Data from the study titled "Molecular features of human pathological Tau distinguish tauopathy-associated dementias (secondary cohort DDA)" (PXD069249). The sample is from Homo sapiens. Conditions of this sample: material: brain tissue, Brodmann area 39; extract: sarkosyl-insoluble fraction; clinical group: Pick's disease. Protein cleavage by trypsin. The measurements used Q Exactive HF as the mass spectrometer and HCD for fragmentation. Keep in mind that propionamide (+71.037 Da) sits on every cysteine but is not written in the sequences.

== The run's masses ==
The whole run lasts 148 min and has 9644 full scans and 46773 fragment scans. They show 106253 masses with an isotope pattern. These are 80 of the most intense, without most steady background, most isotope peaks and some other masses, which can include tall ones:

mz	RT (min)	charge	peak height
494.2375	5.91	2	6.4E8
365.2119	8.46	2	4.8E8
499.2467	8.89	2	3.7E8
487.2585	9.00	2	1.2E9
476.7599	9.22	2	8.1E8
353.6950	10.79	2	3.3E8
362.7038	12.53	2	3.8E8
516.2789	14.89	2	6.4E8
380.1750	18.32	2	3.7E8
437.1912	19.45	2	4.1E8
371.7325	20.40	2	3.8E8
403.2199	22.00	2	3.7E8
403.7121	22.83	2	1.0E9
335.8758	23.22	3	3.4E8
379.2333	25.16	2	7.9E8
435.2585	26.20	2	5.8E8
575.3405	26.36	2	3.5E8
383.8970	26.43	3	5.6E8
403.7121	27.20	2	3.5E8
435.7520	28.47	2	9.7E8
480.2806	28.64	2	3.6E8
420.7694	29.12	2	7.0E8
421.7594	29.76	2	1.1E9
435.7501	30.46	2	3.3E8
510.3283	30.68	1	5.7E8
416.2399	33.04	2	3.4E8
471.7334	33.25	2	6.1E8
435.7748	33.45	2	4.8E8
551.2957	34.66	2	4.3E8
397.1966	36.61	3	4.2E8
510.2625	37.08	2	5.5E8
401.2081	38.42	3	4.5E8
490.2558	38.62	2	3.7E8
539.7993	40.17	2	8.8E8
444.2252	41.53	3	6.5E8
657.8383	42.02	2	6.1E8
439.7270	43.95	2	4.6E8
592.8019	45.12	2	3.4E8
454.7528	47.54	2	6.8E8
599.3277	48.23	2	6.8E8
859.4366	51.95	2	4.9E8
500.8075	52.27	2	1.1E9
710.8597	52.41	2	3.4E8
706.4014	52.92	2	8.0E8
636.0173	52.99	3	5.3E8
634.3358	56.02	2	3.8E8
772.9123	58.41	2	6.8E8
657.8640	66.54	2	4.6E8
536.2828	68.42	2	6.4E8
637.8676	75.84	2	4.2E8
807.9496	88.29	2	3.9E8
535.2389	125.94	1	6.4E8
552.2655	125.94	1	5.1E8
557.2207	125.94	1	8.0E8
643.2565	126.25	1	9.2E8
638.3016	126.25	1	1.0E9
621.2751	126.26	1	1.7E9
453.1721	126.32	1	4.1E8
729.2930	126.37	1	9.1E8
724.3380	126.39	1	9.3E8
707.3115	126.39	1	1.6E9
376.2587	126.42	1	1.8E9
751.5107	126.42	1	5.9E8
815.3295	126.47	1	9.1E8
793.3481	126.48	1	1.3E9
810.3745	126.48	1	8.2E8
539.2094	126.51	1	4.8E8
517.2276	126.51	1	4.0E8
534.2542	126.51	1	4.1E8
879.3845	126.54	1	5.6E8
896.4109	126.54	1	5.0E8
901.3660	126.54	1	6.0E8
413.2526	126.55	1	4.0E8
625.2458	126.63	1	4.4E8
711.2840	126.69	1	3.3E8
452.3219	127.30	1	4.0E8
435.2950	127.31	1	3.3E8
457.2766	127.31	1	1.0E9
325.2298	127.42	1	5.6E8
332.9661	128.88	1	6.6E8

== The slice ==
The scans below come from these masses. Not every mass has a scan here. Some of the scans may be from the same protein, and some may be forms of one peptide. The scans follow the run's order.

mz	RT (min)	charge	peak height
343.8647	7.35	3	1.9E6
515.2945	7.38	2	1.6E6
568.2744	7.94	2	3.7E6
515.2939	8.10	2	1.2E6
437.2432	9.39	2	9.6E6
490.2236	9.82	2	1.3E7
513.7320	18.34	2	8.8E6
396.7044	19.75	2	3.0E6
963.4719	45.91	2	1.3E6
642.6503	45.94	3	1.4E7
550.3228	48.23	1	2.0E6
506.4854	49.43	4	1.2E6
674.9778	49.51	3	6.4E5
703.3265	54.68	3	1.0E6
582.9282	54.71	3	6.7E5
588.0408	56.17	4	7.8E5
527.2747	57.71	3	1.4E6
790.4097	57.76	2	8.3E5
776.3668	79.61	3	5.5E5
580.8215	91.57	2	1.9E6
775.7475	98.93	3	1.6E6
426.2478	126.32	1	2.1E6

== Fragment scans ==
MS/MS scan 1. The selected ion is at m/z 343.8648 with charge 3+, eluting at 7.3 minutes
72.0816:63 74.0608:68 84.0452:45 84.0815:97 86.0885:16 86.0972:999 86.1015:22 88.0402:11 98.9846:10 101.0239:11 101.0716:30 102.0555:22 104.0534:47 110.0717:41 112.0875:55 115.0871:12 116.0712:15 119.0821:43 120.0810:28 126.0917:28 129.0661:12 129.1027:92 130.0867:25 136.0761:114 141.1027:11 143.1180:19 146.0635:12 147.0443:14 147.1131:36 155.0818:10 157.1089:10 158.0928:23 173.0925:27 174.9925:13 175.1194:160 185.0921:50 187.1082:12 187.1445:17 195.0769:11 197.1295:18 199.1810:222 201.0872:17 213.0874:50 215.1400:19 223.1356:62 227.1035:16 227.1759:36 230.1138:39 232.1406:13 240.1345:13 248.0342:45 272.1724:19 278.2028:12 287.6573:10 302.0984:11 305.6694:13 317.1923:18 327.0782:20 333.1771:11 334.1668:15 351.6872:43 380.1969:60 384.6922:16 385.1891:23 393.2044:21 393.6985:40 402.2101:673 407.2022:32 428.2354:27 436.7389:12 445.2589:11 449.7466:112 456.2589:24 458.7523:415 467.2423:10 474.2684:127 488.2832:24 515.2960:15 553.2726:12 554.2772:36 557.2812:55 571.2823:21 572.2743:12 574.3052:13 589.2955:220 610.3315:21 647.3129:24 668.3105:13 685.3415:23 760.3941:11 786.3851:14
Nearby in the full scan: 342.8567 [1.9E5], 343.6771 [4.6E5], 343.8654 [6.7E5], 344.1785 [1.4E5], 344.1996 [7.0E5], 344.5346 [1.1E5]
Interpretation: LLTQENRR
How sure: confident, 99%
Close rivals: none close
Protein: Glycogen debranching enzyme (AGL, P35573)
Peak labels:
74.0608	imm T
84.0452	imm E-H2O
86.0972	imm L/I
101.0716	imm Q
102.0555	imm E
112.0875	imm R-NH3
157.1089	y_1-H2O
158.0928	y_1-NH3
175.1194	y_1
187.1445	internal LT-CO
197.1295	internal LT-H2O
199.1810	a_2
215.1400	internal LT
223.1356	y_3^2
227.1759	b_2
230.1138	internal TQ
287.6573	y_4^2
351.6872	y_5^2
393.2044	y_6-H2O^2
393.6985	y_6-NH3^2
402.2101	y_6^2
428.2354	b_7^2
445.2589	y_3
449.7466	y_7-H2O^2
458.7523	y_7^2
515.2960	parent^2
557.2812	y_4-NH3
574.3052	y_4
685.3415	y_5-NH3
786.3851	y_6-NH3

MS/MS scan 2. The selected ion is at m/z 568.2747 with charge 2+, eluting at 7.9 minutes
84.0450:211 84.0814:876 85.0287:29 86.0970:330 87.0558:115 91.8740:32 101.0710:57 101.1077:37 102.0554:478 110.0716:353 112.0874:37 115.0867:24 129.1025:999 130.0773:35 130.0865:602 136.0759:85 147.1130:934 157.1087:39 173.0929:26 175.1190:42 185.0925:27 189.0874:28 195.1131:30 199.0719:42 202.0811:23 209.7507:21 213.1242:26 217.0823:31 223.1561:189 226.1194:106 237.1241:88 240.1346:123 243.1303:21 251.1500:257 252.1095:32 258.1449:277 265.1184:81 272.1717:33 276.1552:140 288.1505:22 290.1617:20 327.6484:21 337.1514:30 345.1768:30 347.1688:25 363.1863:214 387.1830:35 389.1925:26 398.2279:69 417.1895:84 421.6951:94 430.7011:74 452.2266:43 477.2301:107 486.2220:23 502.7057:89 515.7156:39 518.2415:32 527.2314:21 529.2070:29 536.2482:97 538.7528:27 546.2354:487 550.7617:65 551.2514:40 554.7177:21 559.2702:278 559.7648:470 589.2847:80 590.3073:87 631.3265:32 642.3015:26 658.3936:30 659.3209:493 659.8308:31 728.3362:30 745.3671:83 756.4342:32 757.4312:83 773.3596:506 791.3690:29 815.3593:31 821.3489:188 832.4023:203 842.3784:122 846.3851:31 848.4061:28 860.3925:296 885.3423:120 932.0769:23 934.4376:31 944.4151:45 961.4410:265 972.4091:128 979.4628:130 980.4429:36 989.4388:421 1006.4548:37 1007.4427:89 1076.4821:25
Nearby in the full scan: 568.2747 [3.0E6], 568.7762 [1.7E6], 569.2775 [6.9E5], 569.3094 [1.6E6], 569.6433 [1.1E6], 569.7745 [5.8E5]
Interpretation: RMEELNSEK
How sure: confident, 99%
Close rivals: none close
Protein: Glycogen debranching enzyme (AGL, P35573)
Peak labels:
84.0450	imm E-H2O
84.0814	imm K-NH3
86.0970	imm L/I
87.0558	imm N
101.1077	imm K
102.0554	imm E
112.0874	imm R-NH3
129.1025	y_1-H2O
130.0865	y_1-NH3
147.1130	y_1
189.0874	internal SE-CO
199.0719	internal SE-H2O
202.0811	internal NS
217.0823	internal SE
258.1449	y_2-H2O
276.1552	y_2
288.1505	b_2
345.1768	y_3-H2O
363.1863	y_3
387.1830	b_6^2
389.1925	a_3
417.1895	b_3
421.6951	b_7-H2O^2
430.7011	b_7^2
477.2301	y_4
486.2220	b_8-H2O^2
518.2415	a_4
529.2070	b_4-NH3
546.2354	b_4
559.2702	parent-H2O^2
559.7648	parent-NH3^2
590.3073	y_5
631.3265	a_5
642.3015	b_5-NH3
659.3209	b_5
745.3671	a_6
773.3596	b_6
832.4023	a_7
842.3784	b_7-H2O
848.4061	y_7
860.3925	b_7
961.4410	y_8-H2O
972.4091	b_8-NH3
989.4388	b_8

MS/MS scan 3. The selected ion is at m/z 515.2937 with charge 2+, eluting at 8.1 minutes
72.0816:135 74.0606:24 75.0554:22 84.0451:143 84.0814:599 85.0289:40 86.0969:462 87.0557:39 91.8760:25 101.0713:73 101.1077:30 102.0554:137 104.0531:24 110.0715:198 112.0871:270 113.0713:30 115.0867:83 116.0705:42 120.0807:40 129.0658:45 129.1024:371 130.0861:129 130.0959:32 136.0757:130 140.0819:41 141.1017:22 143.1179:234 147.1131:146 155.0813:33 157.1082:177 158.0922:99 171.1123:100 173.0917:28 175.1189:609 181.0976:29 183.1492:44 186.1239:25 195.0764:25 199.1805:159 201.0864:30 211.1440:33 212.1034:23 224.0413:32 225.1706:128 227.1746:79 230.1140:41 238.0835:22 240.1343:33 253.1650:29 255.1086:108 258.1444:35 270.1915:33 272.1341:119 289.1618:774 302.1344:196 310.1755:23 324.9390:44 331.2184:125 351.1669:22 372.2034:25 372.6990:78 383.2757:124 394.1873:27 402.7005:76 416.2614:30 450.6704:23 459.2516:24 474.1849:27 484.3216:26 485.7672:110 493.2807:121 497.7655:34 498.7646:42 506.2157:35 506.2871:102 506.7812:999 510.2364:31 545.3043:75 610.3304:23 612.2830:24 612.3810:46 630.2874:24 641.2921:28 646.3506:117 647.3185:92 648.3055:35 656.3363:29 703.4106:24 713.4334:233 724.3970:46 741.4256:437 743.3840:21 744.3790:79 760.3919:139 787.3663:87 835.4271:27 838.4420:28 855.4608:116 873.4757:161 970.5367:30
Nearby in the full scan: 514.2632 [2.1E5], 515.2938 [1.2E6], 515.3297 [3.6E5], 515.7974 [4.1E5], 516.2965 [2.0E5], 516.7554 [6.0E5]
Interpretation: RLLTQENR
How sure: confident, 99%
Close rivals: none close
Protein: Glycogen debranching enzyme (AGL, P35573)
Peak labels:
74.0606	imm T
84.0451	imm E-H2O
86.0969	imm L/I
87.0557	imm N
101.0713	imm Q
102.0554	imm E
112.0871	imm R-NH3
157.1082	y_1-H2O
158.0922	y_1-NH3
175.1189	y_1
199.1805	internal LL-CO
212.1034	internal TQ-H2O
227.1746	internal LL
230.1140	internal TQ
253.1650	b_2-NH3
270.1915	b_2
272.1341	y_2-NH3
289.1618	y_2
383.2757	b_3
484.3216	b_4
506.2871	parent-H2O^2
506.7812	parent-NH3^2
612.3810	b_5
630.2874	y_5-NH3
647.3185	y_5
713.4334	a_6
724.3970	b_6-NH3
741.4256	b_6
760.3919	y_6
838.4420	b_7-NH3
855.4608	b_7
873.4757	y_7

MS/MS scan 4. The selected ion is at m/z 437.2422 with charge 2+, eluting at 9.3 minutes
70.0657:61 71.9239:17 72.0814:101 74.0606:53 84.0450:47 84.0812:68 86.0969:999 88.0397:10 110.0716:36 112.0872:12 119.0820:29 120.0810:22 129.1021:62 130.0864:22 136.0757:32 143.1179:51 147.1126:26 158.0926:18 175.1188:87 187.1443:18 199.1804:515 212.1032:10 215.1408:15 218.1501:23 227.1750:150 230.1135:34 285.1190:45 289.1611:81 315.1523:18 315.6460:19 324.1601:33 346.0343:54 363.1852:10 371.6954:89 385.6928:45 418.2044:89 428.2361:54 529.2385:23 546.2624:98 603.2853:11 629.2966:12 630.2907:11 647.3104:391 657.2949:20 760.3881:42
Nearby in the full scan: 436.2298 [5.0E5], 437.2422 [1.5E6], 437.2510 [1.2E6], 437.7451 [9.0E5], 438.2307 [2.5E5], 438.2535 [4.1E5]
Against scan 1, the neutral mass is about 156.10 Da lighter. Recurring here: scan 1's b_2 and y_1. Shifted by that mass, divided by the ion's charge: that scan's y_3 to 289.1611 (y_2 here), y_4 to 418.2044 (y_3 here), y_6^2 to 324.1601 (y_5^2 here).
Interpretation: LLTQENR
How sure: confident, 99%
Close rivals: none close
Protein: Glycogen debranching enzyme (AGL, P35573)
Peak labels:
74.0606	imm T
84.0450	imm E-H2O
86.0969	imm L/I
112.0872	imm R-NH3
158.0926	y_1-NH3
175.1188	y_1
187.1443	internal LT-CO
199.1804	a_2
212.1032	internal TQ-H2O
215.1408	internal LT
227.1750	b_2
230.1135	internal TQ
289.1611	y_2
315.1523	y_5-H2O^2
315.6460	y_5-NH3^2
324.1601	y_5^2
371.6954	y_6-H2O^2
418.2044	y_3
428.2361	parent-H2O^2
529.2385	y_4-NH3
546.2624	y_4
629.2966	y_5-H2O
647.3104	y_5
760.3881	y_6

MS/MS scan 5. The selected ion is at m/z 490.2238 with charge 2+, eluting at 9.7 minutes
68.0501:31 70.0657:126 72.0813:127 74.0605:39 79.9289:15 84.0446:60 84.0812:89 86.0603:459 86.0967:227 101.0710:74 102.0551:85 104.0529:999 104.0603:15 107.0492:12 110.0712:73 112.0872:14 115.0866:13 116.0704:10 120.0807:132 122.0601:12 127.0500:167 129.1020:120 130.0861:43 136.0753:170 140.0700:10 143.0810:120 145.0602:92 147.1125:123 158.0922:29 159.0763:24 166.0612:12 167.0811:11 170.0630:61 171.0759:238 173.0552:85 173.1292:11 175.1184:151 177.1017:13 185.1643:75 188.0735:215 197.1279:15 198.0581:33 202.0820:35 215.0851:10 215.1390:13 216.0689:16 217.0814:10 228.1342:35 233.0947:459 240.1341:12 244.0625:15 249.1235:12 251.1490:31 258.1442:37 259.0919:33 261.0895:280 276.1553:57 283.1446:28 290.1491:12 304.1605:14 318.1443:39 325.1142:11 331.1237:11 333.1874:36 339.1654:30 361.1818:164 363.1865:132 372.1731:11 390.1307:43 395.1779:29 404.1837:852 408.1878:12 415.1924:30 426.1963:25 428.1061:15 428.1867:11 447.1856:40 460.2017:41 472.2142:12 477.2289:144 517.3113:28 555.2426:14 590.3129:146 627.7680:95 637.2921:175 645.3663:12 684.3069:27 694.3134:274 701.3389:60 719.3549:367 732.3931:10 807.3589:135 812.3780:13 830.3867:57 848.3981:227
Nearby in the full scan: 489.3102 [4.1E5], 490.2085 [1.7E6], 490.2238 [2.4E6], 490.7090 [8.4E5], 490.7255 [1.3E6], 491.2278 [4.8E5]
Compared with scan 2, the neutral mass is about 156.10 Da lighter. The peaks in common include scan 2's y_1, y_2, y_3, y_4, y_5 and y_7. Moved by the same mass: scan 2's b_3 to 261.0895 (b_2 here), b_4 to 390.1307 (b_3 here).
Interpretation: MEELNSEK
How sure: confident, 99%
Close rivals: none close
Protein: Glycogen debranching enzyme (AGL, P35573)
Peak labels:
84.0446	imm E-H2O
84.0812	imm K-NH3
86.0967	imm L/I
102.0551	imm E
104.0529	imm M
129.1020	y_1-H2O
130.0861	y_1-NH3
147.1125	y_1
233.0947	a_2
258.1442	y_2-H2O
261.0895	b_2
276.1553	y_2
331.1237	internal NSE
363.1865	y_3
372.1731	internal EEL
390.1307	b_3
460.2017	y_4-NH3
477.2289	y_4
590.3129	y_5
701.3389	y_6-H2O
719.3549	y_6
830.3867	y_7-H2O
848.3981	y_7

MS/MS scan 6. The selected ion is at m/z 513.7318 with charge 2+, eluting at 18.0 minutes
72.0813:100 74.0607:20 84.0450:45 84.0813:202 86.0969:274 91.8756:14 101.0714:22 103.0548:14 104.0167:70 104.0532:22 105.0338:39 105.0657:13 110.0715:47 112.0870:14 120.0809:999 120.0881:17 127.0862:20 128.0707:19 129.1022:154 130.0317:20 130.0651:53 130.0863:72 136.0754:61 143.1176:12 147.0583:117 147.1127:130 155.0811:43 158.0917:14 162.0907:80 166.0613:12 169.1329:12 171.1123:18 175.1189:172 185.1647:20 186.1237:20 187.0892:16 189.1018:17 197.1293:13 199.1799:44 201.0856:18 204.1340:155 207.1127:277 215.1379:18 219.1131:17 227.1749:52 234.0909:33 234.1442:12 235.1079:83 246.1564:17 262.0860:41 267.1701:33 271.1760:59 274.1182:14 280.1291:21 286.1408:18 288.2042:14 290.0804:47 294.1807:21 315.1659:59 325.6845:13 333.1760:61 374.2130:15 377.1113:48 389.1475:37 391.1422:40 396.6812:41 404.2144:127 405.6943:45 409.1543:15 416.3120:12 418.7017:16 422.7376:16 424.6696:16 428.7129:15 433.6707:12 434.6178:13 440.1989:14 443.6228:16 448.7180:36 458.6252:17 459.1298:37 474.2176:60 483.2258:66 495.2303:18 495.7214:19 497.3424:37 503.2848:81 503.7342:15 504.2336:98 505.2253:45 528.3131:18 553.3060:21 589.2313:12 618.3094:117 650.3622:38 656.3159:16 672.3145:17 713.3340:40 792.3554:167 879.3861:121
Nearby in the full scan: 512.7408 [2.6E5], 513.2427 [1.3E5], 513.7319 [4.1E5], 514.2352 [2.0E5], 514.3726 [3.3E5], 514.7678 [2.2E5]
Interpretation: FSCDVAEGK
How sure: confident, 99%
Close rivals: none close
Protein: Glycogen debranching enzyme (AGL, P35573)
Peak labels:
72.0813	imm V
84.0450	imm E-H2O
84.0813	imm K-NH3
120.0809	imm F
129.1022	y_1-H2O
130.0863	y_1-NH3
143.1176	internal VA-CO
147.1127	y_1
171.1123	internal VA
186.1237	y_2-H2O
201.0856	internal AE
204.1340	y_2
207.1127	a_2
234.0909	internal SC-CO
235.1079	b_2
262.0860	internal SC
286.1408	internal DVA
290.0804	internal CD
315.1659	y_3-H2O
333.1760	y_3
377.1113	internal SCD
389.1475	internal CDV
391.1422	b_3-H2O
396.6812	y_7^2
404.2144	y_4
409.1543	b_3
440.1989	y_8^2
503.2848	y_5
618.3094	y_6
792.3554	y_7
879.3861	y_8

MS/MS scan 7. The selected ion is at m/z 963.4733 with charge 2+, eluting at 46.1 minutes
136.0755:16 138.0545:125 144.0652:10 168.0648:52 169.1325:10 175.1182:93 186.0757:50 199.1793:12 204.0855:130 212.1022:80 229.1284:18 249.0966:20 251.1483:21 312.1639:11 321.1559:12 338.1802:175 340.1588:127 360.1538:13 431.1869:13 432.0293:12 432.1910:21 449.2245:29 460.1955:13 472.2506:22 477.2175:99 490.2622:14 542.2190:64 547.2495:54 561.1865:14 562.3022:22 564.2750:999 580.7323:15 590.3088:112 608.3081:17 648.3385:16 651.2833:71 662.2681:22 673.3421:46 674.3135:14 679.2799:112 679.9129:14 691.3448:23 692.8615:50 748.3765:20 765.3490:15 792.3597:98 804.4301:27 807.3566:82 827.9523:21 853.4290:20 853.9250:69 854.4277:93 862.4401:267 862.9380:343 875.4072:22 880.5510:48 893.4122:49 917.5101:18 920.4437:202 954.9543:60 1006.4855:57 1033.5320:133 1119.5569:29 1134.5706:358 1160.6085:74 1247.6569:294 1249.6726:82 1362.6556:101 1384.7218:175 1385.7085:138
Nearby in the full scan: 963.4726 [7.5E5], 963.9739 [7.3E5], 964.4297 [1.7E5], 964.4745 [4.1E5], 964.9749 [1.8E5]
Interpretation: SDPNQHLTIIQDPEYR
How sure: confident, 99%
Close rivals: none close
Protein: Glycogen debranching enzyme (AGL, P35573)
Peak labels:
136.0755	imm Y
175.1182	y_1
212.1022	internal PN
251.1483	internal HL
321.1559	y_2-NH3
338.1802	y_2
340.1588	internal PNQ
477.2175	internal PNQH
542.2190	b_5
547.2495	y_4-NH3
564.2750	y_4
651.2833	a_6
662.2681	y_5-NH3
679.2799	b_6
691.3448	internal PNQHLT
692.8615	y_11^2
748.3765	y_12-NH3^2
792.3597	b_7
807.3566	y_6
853.4290	y_14-H2O^2
853.9250	y_14-NH3^2
854.4277	y_14-NH3^2+i
862.4401	y_14^2
862.9380	y_14^2+i
875.4072	b_8-H2O
893.4122	b_8
920.4437	y_7
954.9543	parent-NH3^2
1006.4855	b_9
1033.5320	y_8
1134.5706	y_9
1362.6556	b_12
1384.7218	y_11

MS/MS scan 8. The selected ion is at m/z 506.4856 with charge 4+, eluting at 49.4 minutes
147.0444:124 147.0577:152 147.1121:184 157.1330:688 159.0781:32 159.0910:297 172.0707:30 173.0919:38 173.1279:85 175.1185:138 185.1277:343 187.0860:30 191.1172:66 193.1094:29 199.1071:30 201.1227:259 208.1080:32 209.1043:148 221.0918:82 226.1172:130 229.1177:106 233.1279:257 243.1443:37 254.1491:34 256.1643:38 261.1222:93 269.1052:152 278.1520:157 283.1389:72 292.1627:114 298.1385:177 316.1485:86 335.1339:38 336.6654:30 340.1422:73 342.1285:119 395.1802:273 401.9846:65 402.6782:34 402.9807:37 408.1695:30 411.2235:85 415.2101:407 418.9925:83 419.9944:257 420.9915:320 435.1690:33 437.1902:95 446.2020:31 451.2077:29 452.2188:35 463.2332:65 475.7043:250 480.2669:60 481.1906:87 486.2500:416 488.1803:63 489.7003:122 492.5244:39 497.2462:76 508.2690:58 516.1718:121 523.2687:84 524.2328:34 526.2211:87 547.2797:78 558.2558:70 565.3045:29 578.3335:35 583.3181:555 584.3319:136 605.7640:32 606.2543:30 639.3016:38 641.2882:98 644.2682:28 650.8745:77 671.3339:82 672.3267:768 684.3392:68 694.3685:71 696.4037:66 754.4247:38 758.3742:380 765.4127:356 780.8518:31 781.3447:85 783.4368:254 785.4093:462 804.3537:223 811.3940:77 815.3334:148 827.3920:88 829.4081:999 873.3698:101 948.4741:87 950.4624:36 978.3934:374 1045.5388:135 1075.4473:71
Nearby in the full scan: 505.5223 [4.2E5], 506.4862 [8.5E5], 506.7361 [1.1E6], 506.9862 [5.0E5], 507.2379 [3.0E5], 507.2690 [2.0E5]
Interpretation: YGNKPEDCPYLWAHMK
How sure: confident, 99%
Close rivals: none close
Protein: Glycogen debranching enzyme (AGL, P35573)
Peak labels:
147.1121	y_1
159.0910	imm W
208.1080	y_3^2
221.0918	b_2
261.1222	y_2-NH3
278.1520	y_2
335.1339	b_3
336.6654	y_5^2
340.1422	internal AHM
342.1285	internal PED
395.1802	internal WAH
402.6782	b_7^2
415.2101	y_3
435.1690	internal CPY
446.2020	b_4-NH3
463.2332	b_4
481.1906	b_8-NH3^2
486.2500	y_4
489.7003	b_8^2
516.1718	internal PEDC
523.2687	y_8^2
526.2211	internal WAHM
672.3267	y_5
780.8518	y_12^2
785.4093	y_6
804.3537	b_7
948.4741	y_7
978.3934	b_8
1075.4473	b_9

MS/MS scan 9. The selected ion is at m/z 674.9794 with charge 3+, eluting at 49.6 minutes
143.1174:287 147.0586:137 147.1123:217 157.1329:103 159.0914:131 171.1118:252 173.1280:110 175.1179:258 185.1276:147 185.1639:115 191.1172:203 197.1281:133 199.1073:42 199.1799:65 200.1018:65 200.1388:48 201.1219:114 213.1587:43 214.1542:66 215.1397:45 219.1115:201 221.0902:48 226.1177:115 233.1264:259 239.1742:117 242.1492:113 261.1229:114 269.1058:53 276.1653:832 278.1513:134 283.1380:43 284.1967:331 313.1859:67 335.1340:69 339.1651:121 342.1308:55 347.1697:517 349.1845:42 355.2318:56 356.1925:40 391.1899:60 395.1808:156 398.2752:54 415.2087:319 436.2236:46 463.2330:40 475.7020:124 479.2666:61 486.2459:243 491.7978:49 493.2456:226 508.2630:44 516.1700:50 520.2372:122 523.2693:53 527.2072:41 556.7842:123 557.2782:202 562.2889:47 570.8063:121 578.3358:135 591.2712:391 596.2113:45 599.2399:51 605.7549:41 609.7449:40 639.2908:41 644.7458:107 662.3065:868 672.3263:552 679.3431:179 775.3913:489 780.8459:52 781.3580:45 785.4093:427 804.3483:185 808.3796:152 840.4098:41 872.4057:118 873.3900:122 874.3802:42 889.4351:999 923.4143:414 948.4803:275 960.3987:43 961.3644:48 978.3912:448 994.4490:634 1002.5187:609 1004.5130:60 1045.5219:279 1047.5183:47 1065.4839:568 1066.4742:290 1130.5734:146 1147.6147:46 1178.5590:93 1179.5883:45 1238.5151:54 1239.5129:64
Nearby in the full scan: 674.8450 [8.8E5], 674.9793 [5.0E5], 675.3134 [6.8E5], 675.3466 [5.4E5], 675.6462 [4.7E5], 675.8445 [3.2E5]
The same neutral mass as scan 8, at another charge and at about the same time. The peaks in common include that scan's y_2, y_3, y_4, y_5, y_6, y_7, y_8^2 and y_12^2.
Interpretation: YGNKPEDCPYLWAHMK
How sure: confident, 99%
Close rivals: none close
Protein: Glycogen debranching enzyme (AGL, P35573)
Peak labels:
147.1123	y_1
159.0914	imm W
221.0902	b_2
261.1229	y_2-NH3
278.1513	y_2
335.1340	b_3
342.1308	internal PED
395.1808	internal WAH
415.2087	y_3
463.2330	b_4
486.2459	y_4
508.2630	internal LWAH
516.1700	internal PEDC
523.2693	y_8^2
672.3263	y_5
780.8459	y_12^2
785.4093	y_6
804.3483	b_7
873.3900	b_14^2
948.4803	y_7
960.3987	b_8-H2O
961.3644	b_8-NH3
978.3912	b_8
1045.5219	y_8
1238.5151	b_10
1239.5129	b_10+i

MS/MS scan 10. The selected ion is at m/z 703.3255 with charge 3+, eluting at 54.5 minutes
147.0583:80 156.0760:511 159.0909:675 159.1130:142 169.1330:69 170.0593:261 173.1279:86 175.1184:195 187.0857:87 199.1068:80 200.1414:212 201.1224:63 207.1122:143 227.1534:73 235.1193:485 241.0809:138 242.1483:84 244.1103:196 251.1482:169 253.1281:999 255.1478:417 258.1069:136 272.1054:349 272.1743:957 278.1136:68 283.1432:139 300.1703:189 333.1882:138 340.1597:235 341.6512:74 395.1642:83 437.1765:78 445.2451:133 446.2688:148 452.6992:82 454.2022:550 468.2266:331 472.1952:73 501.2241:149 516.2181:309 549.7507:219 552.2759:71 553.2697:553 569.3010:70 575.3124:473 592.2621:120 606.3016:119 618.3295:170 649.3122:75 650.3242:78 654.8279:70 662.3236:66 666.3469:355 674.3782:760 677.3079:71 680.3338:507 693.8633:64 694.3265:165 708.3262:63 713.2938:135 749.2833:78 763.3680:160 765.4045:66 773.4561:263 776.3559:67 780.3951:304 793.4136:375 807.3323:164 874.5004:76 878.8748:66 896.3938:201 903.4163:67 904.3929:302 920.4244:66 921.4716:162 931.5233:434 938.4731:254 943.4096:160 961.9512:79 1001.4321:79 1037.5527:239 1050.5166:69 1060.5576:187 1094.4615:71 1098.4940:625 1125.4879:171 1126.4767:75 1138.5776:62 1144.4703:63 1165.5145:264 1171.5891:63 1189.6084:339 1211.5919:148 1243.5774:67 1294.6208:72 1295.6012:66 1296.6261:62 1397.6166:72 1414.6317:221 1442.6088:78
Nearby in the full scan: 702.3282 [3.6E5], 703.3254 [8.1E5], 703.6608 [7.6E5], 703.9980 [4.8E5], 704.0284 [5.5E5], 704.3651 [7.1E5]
Interpretation: WIQEHPECAYNLVNSPH
How sure: confident, 99%
Close rivals: none close
Protein: Glycogen debranching enzyme (AGL, P35573)
Peak labels:
156.0760	y_1
159.0909	imm W
235.1193	y_2-H2O
253.1281	y_2
272.1743	a_2
300.1703	b_2
340.1597	y_3
395.1642	internal QEH
437.1765	y_4-NH3
454.2022	y_4
553.2697	y_5
666.3469	y_6
694.3265	b_5
713.2938	b_11-NH3^2
749.2833	internal PECAYN
763.3680	y_7-NH3
776.3559	y_13^2
780.3951	y_7
896.3938	y_15-NH3^2
920.4244	b_7
1094.4615	b_8
1397.6166	y_12-NH3
1414.6317	y_12
1442.6088	b_11

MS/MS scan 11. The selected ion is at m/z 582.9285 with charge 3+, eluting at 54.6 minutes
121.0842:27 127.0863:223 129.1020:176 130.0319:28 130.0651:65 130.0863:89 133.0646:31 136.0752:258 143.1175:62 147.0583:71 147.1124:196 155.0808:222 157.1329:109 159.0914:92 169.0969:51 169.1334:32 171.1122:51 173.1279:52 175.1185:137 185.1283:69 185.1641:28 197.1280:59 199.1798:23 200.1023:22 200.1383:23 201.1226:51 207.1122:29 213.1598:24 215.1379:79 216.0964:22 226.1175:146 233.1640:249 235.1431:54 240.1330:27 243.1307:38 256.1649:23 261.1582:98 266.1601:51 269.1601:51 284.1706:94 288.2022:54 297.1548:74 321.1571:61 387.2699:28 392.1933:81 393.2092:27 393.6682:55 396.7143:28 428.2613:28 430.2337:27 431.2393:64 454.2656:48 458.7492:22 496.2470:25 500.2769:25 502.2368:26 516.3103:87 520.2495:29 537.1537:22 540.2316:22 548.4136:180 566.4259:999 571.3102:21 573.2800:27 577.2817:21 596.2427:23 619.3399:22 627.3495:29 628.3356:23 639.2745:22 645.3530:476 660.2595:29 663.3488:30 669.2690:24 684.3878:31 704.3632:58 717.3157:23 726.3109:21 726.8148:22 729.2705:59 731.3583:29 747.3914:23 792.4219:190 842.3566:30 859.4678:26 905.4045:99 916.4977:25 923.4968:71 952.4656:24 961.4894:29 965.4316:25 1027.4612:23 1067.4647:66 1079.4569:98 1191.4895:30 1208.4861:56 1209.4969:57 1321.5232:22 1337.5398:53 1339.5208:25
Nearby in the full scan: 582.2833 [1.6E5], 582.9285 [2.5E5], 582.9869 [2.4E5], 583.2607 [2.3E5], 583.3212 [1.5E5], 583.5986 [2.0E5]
Interpretation: GPAAIEECCNWFHK
How sure: confident, 99%
Close rivals: none close
Protein: Glycogen debranching enzyme (AGL, P35573)
Peak labels:
127.0863	a_2
129.1020	y_1-H2O
130.0863	y_1-NH3
147.1124	y_1
155.0808	b_2
159.0914	imm W
226.1175	b_3
240.1330	internal PAA
256.1649	internal AAI
266.1601	y_2-H2O
269.1601	a_4
284.1706	y_2
297.1548	b_4
431.2393	y_3
540.2316	y_7^2
596.2427	y_8-NH3^2
660.2595	y_9-H2O^2
669.2690	y_9^2
731.3583	y_5
842.3566	b_8
905.4045	y_6
1079.4569	y_7
1208.4861	y_8
1209.4969	y_8+i
1337.5398	y_9
Likely also present: IAKEEIFGPVQQIM(ox)K, charge 3, m/z 582.99; its peaks: b_2 185.1283, b_5 571.3102, y_5 663.3488, b_6 684.3878, y_7 859.4678

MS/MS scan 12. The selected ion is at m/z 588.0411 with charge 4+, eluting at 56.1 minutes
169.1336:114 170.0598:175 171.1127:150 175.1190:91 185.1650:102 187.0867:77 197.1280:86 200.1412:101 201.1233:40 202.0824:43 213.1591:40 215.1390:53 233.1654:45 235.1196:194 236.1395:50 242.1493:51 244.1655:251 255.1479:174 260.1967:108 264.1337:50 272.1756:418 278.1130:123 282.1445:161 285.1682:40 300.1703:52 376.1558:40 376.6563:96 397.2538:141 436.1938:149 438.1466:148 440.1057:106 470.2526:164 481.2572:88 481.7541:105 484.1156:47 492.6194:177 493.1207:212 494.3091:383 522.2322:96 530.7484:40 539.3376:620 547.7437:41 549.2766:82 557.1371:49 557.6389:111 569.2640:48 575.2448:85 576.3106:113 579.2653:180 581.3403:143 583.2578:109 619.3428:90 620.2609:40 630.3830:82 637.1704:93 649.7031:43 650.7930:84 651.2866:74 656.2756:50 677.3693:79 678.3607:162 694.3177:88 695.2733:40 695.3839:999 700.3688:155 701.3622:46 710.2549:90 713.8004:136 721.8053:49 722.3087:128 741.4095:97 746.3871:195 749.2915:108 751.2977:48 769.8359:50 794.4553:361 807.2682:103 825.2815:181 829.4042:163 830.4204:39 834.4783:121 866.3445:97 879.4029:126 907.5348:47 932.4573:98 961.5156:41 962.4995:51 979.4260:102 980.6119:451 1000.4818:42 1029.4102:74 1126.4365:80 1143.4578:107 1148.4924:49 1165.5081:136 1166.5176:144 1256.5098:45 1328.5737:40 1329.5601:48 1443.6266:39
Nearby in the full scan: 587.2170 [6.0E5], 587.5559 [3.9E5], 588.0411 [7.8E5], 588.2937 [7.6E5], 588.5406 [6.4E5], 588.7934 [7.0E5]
Against scan 10, this peptide measures about 241.18 Da heavier. Recurring here: that scan's b_2. Moved by the same mass: that scan's y_1 to 397.2538 (y_3 here), y_2 to 494.3091 (y_4 here), y_3 to 581.3403 (y_5 here), y_4 to 695.3839 (y_6 here), y_5 to 794.4553 (y_7 here).
Interpretation: WIQEHPECAYNLVNSPHLK
How sure: confident, 99%
Close rivals: none close
Protein: Glycogen debranching enzyme (AGL, P35573)
Peak labels:
260.1967	y_2
272.1756	a_2
300.1703	b_2
397.2538	y_3
436.1938	internal NSPH
494.3091	y_4
547.7437	b_8^2
581.3403	y_5
583.2578	b_9^2
619.3428	y_11-H2O^2
656.2756	b_10-NH3^2
677.3693	y_6-H2O
678.3607	y_6-NH3
695.3839	y_6
721.8053	b_11^2
749.2915	internal PECAYN
769.8359	b_12-NH3^2
794.4553	y_7
907.5348	y_8
1148.4924	b_9-NH3
1165.5081	b_9
1166.5176	b_9+i
1328.5737	b_10

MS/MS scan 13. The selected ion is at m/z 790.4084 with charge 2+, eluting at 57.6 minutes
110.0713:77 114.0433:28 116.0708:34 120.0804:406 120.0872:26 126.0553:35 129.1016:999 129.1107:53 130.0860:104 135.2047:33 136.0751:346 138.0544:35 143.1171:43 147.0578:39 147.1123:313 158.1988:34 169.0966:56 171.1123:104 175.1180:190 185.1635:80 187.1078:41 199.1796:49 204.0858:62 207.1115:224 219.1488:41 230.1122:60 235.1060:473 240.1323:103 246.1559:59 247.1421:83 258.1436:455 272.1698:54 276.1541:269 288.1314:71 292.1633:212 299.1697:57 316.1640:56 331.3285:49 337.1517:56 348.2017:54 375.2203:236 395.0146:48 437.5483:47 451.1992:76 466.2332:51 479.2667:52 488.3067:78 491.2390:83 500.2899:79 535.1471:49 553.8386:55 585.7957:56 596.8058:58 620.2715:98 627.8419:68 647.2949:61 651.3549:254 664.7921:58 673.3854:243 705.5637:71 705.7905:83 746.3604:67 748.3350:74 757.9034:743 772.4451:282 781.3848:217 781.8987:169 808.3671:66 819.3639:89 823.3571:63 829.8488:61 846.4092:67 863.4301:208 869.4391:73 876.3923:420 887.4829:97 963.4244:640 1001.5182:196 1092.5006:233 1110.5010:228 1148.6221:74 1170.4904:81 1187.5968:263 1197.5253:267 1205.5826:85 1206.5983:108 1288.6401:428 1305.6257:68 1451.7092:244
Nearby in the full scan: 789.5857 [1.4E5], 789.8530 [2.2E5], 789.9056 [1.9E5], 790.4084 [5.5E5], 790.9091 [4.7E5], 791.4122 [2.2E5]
Interpretation: KYTWNDVGQLVEK
How sure: confident, 99%
Close rivals: none close
Protein: Glycogen debranching enzyme (AGL, P35573)
Peak labels:
129.1016	y_1-H2O
130.0860	y_1-NH3
136.0751	imm Y
147.1123	y_1
258.1436	y_2-H2O
276.1541	y_2
292.1633	b_2
299.1697	internal GQL
375.2203	y_3
488.3067	y_4
585.7957	y_10-NH3^2
673.3854	y_6
772.4451	y_7
781.3848	parent-H2O^2
781.8987	parent-NH3^2
808.3671	b_6
887.4829	y_8
1001.5182	y_9
1092.5006	b_9
1187.5968	y_10
1205.5826	b_10
1288.6401	y_11
1451.7092	y_12

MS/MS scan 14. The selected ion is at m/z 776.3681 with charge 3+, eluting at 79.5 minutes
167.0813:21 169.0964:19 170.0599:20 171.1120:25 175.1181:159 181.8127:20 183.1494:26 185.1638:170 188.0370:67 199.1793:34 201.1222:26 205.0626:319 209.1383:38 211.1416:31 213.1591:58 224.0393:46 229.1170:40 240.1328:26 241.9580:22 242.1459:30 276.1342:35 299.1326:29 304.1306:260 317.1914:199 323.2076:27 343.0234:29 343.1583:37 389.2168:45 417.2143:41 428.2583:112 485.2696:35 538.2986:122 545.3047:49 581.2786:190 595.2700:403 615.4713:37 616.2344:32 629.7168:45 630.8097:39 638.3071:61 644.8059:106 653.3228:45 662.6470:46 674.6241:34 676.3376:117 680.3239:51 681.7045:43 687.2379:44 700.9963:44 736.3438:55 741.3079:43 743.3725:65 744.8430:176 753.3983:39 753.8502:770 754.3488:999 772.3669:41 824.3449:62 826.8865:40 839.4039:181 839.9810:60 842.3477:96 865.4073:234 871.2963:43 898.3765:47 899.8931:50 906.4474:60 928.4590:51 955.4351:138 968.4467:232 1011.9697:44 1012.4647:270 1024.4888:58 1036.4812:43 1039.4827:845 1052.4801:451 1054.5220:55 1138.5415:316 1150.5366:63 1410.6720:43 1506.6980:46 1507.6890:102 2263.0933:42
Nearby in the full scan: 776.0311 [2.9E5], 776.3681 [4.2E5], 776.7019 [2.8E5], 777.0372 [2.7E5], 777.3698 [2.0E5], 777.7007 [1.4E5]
Interpretation: LDNCHSTPLHVAEYMLDAAR
How sure: confident, 99%
Close rivals: none close
Protein: Glycogen debranching enzyme (AGL, P35573)
Peak labels:
171.1120	internal VA
175.1181	y_1
183.1494	internal PL-CO
201.1222	a_2
211.1416	internal PL
229.1170	b_2
317.1914	y_3
343.1583	b_3
545.3047	y_5
595.2700	b_10^2
638.3071	y_11^2
644.8059	b_11^2
676.3376	y_6
680.3239	b_12^2
743.3725	y_13^2
744.8430	b_13^2
839.4039	y_7
842.3477	b_7
968.4467	y_8
1024.4888	a_9
1039.4827	y_9
1052.4801	b_9
1138.5415	y_10

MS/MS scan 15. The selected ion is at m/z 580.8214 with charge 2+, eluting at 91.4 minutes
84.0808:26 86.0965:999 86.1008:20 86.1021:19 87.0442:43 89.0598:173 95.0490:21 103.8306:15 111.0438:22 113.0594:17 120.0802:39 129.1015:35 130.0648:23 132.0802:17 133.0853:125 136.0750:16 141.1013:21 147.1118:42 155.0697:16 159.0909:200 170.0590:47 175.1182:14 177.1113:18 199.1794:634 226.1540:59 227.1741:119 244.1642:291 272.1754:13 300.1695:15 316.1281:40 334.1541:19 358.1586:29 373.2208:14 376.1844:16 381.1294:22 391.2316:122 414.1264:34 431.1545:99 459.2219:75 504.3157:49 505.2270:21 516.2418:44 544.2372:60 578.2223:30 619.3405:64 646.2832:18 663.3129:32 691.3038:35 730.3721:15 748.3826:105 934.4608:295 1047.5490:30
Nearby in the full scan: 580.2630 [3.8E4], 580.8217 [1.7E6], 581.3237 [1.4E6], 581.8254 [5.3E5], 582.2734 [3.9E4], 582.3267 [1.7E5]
Interpretation: IIWEDIFPK
How sure: confident, 99%
Close rivals: none close
Protein: Glycogen debranching enzyme (AGL, P35573)
Peak labels:
84.0808	imm K-NH3
86.0965	imm L/I
120.0802	imm F
129.1015	y_1-H2O
147.1118	y_1
159.0909	imm W
199.1794	a_2
226.1540	y_2-H2O
227.1741	b_2
244.1642	y_2
272.1754	internal IW-CO
300.1695	internal IW
316.1281	internal WE
358.1586	internal EDI
373.2208	y_3-H2O
376.1844	internal DIF
391.2316	y_3
431.1545	internal WED
459.2219	y_7-NH3^2
504.3157	y_4
505.2270	internal EDIF
544.2372	internal IWED
619.3405	y_5
730.3721	y_6-H2O
748.3826	y_6
934.4608	y_7
1047.5490	y_8

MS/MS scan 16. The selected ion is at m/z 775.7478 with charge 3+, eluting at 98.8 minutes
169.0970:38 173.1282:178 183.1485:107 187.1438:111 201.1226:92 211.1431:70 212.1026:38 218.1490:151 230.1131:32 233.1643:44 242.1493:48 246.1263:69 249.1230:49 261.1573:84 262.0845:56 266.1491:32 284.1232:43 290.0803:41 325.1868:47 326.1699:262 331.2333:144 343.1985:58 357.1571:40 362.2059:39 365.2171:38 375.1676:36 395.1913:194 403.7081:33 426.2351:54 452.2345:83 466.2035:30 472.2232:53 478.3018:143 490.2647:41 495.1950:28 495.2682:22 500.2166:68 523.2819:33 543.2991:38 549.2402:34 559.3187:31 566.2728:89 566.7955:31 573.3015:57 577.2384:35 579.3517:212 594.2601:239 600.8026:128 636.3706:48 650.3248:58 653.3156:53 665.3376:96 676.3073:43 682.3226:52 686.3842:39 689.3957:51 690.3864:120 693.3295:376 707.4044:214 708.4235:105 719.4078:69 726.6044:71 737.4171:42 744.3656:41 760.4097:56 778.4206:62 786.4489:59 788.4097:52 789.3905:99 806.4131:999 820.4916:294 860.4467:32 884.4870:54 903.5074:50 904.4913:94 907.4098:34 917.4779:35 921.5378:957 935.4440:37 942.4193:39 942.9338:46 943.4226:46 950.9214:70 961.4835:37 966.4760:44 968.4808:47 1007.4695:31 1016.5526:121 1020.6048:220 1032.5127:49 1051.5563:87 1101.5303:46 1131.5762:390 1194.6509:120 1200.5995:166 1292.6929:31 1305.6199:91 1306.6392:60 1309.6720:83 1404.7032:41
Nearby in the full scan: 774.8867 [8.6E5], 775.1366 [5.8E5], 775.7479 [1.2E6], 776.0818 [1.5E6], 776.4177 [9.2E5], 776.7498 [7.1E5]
Interpretation: VGADNHVLPLDCVTLQTFLAK
How sure: confident, 99%
Close rivals: none close
Protein: Glycogen debranching enzyme (AGL, P35573)
Peak labels:
183.1485	internal LP-CO
201.1226	y_2-NH3
211.1431	internal LP
212.1026	internal QT-H2O
218.1490	y_2
230.1131	internal QT
233.1643	internal FL-CO
242.1493	internal LQ
249.1230	internal TF
261.1573	internal FL
262.0845	internal DC-CO
290.0803	internal DC
325.1868	internal TLQ-H2O
326.1699	internal PLD
331.2333	y_3
343.1985	internal TLQ
357.1571	internal CVT-H2O
362.2059	internal TFL
375.1676	internal CVT
403.7081	b_8^2
452.2345	b_9^2
466.2035	internal DNHV
478.3018	y_4
490.2647	internal LQTF
500.2166	internal PLDC
577.2384	b_6-NH3
579.3517	y_5
594.2601	b_6
653.3156	b_12^2
665.3376	a_7
676.3073	b_7-NH3
689.3957	y_6-H2O
690.3864	y_6-NH3
693.3295	b_7
707.4044	y_6
744.3656	b_14-H2O^2
760.4097	y_13^2
778.4206	a_8
788.4097	b_8-H2O
789.3905	b_8-NH3
806.4131	b_8
820.4916	y_7
921.5378	y_8
1016.5526	b_10
1020.6048	y_9
1131.5762	b_11
1194.6509	y_10
1305.6199	b_12
1309.6720	y_11
1404.7032	b_13

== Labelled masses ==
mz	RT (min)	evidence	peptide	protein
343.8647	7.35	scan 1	LLTQENRR	AGL
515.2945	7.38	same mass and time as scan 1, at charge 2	LLTQENRR	AGL
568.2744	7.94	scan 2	RMEELNSEK	AGL
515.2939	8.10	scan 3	RLLTQENR	AGL
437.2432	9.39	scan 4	LLTQENR	AGL
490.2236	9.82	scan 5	MEELNSEK	AGL
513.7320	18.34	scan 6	FSCDVAEGK	AGL
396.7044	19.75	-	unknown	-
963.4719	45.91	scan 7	SDPNQHLTIIQDPEYR	AGL
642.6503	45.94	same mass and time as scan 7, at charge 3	SDPNQHLTIIQDPEYR	AGL
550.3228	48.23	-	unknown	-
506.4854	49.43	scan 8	YGNKPEDCPYLWAHMK	AGL
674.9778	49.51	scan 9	YGNKPEDCPYLWAHMK	AGL
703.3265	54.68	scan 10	WIQEHPECAYNLVNSPH	AGL
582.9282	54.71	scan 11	GPAAIEECCNWFHK	AGL
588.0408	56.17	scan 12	WIQEHPECAYNLVNSPHLK	AGL
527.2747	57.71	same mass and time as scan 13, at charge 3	KYTWNDVGQLVEK	AGL
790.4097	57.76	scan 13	KYTWNDVGQLVEK	AGL
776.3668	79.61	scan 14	LDNCHSTPLHVAEYMLDAAR	AGL
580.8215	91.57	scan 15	IIWEDIFPK	AGL
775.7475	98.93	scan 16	VGADNHVLPLDCVTLQTFLAK	AGL
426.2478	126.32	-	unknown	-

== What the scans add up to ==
- Scans 1, 2, 3, 4, 5, 6, 7, 8, 9, 10, 11, 12, 13, 14, 15 and 16: 15 peptides of Glycogen debranching enzyme (AGL, P35573). These scans cover residues 115-135, 191-203, 227-245, 257-265, 287-295, 315-323, 327-342, 363-385, 495-510 and 525-544 of its 1532 residues.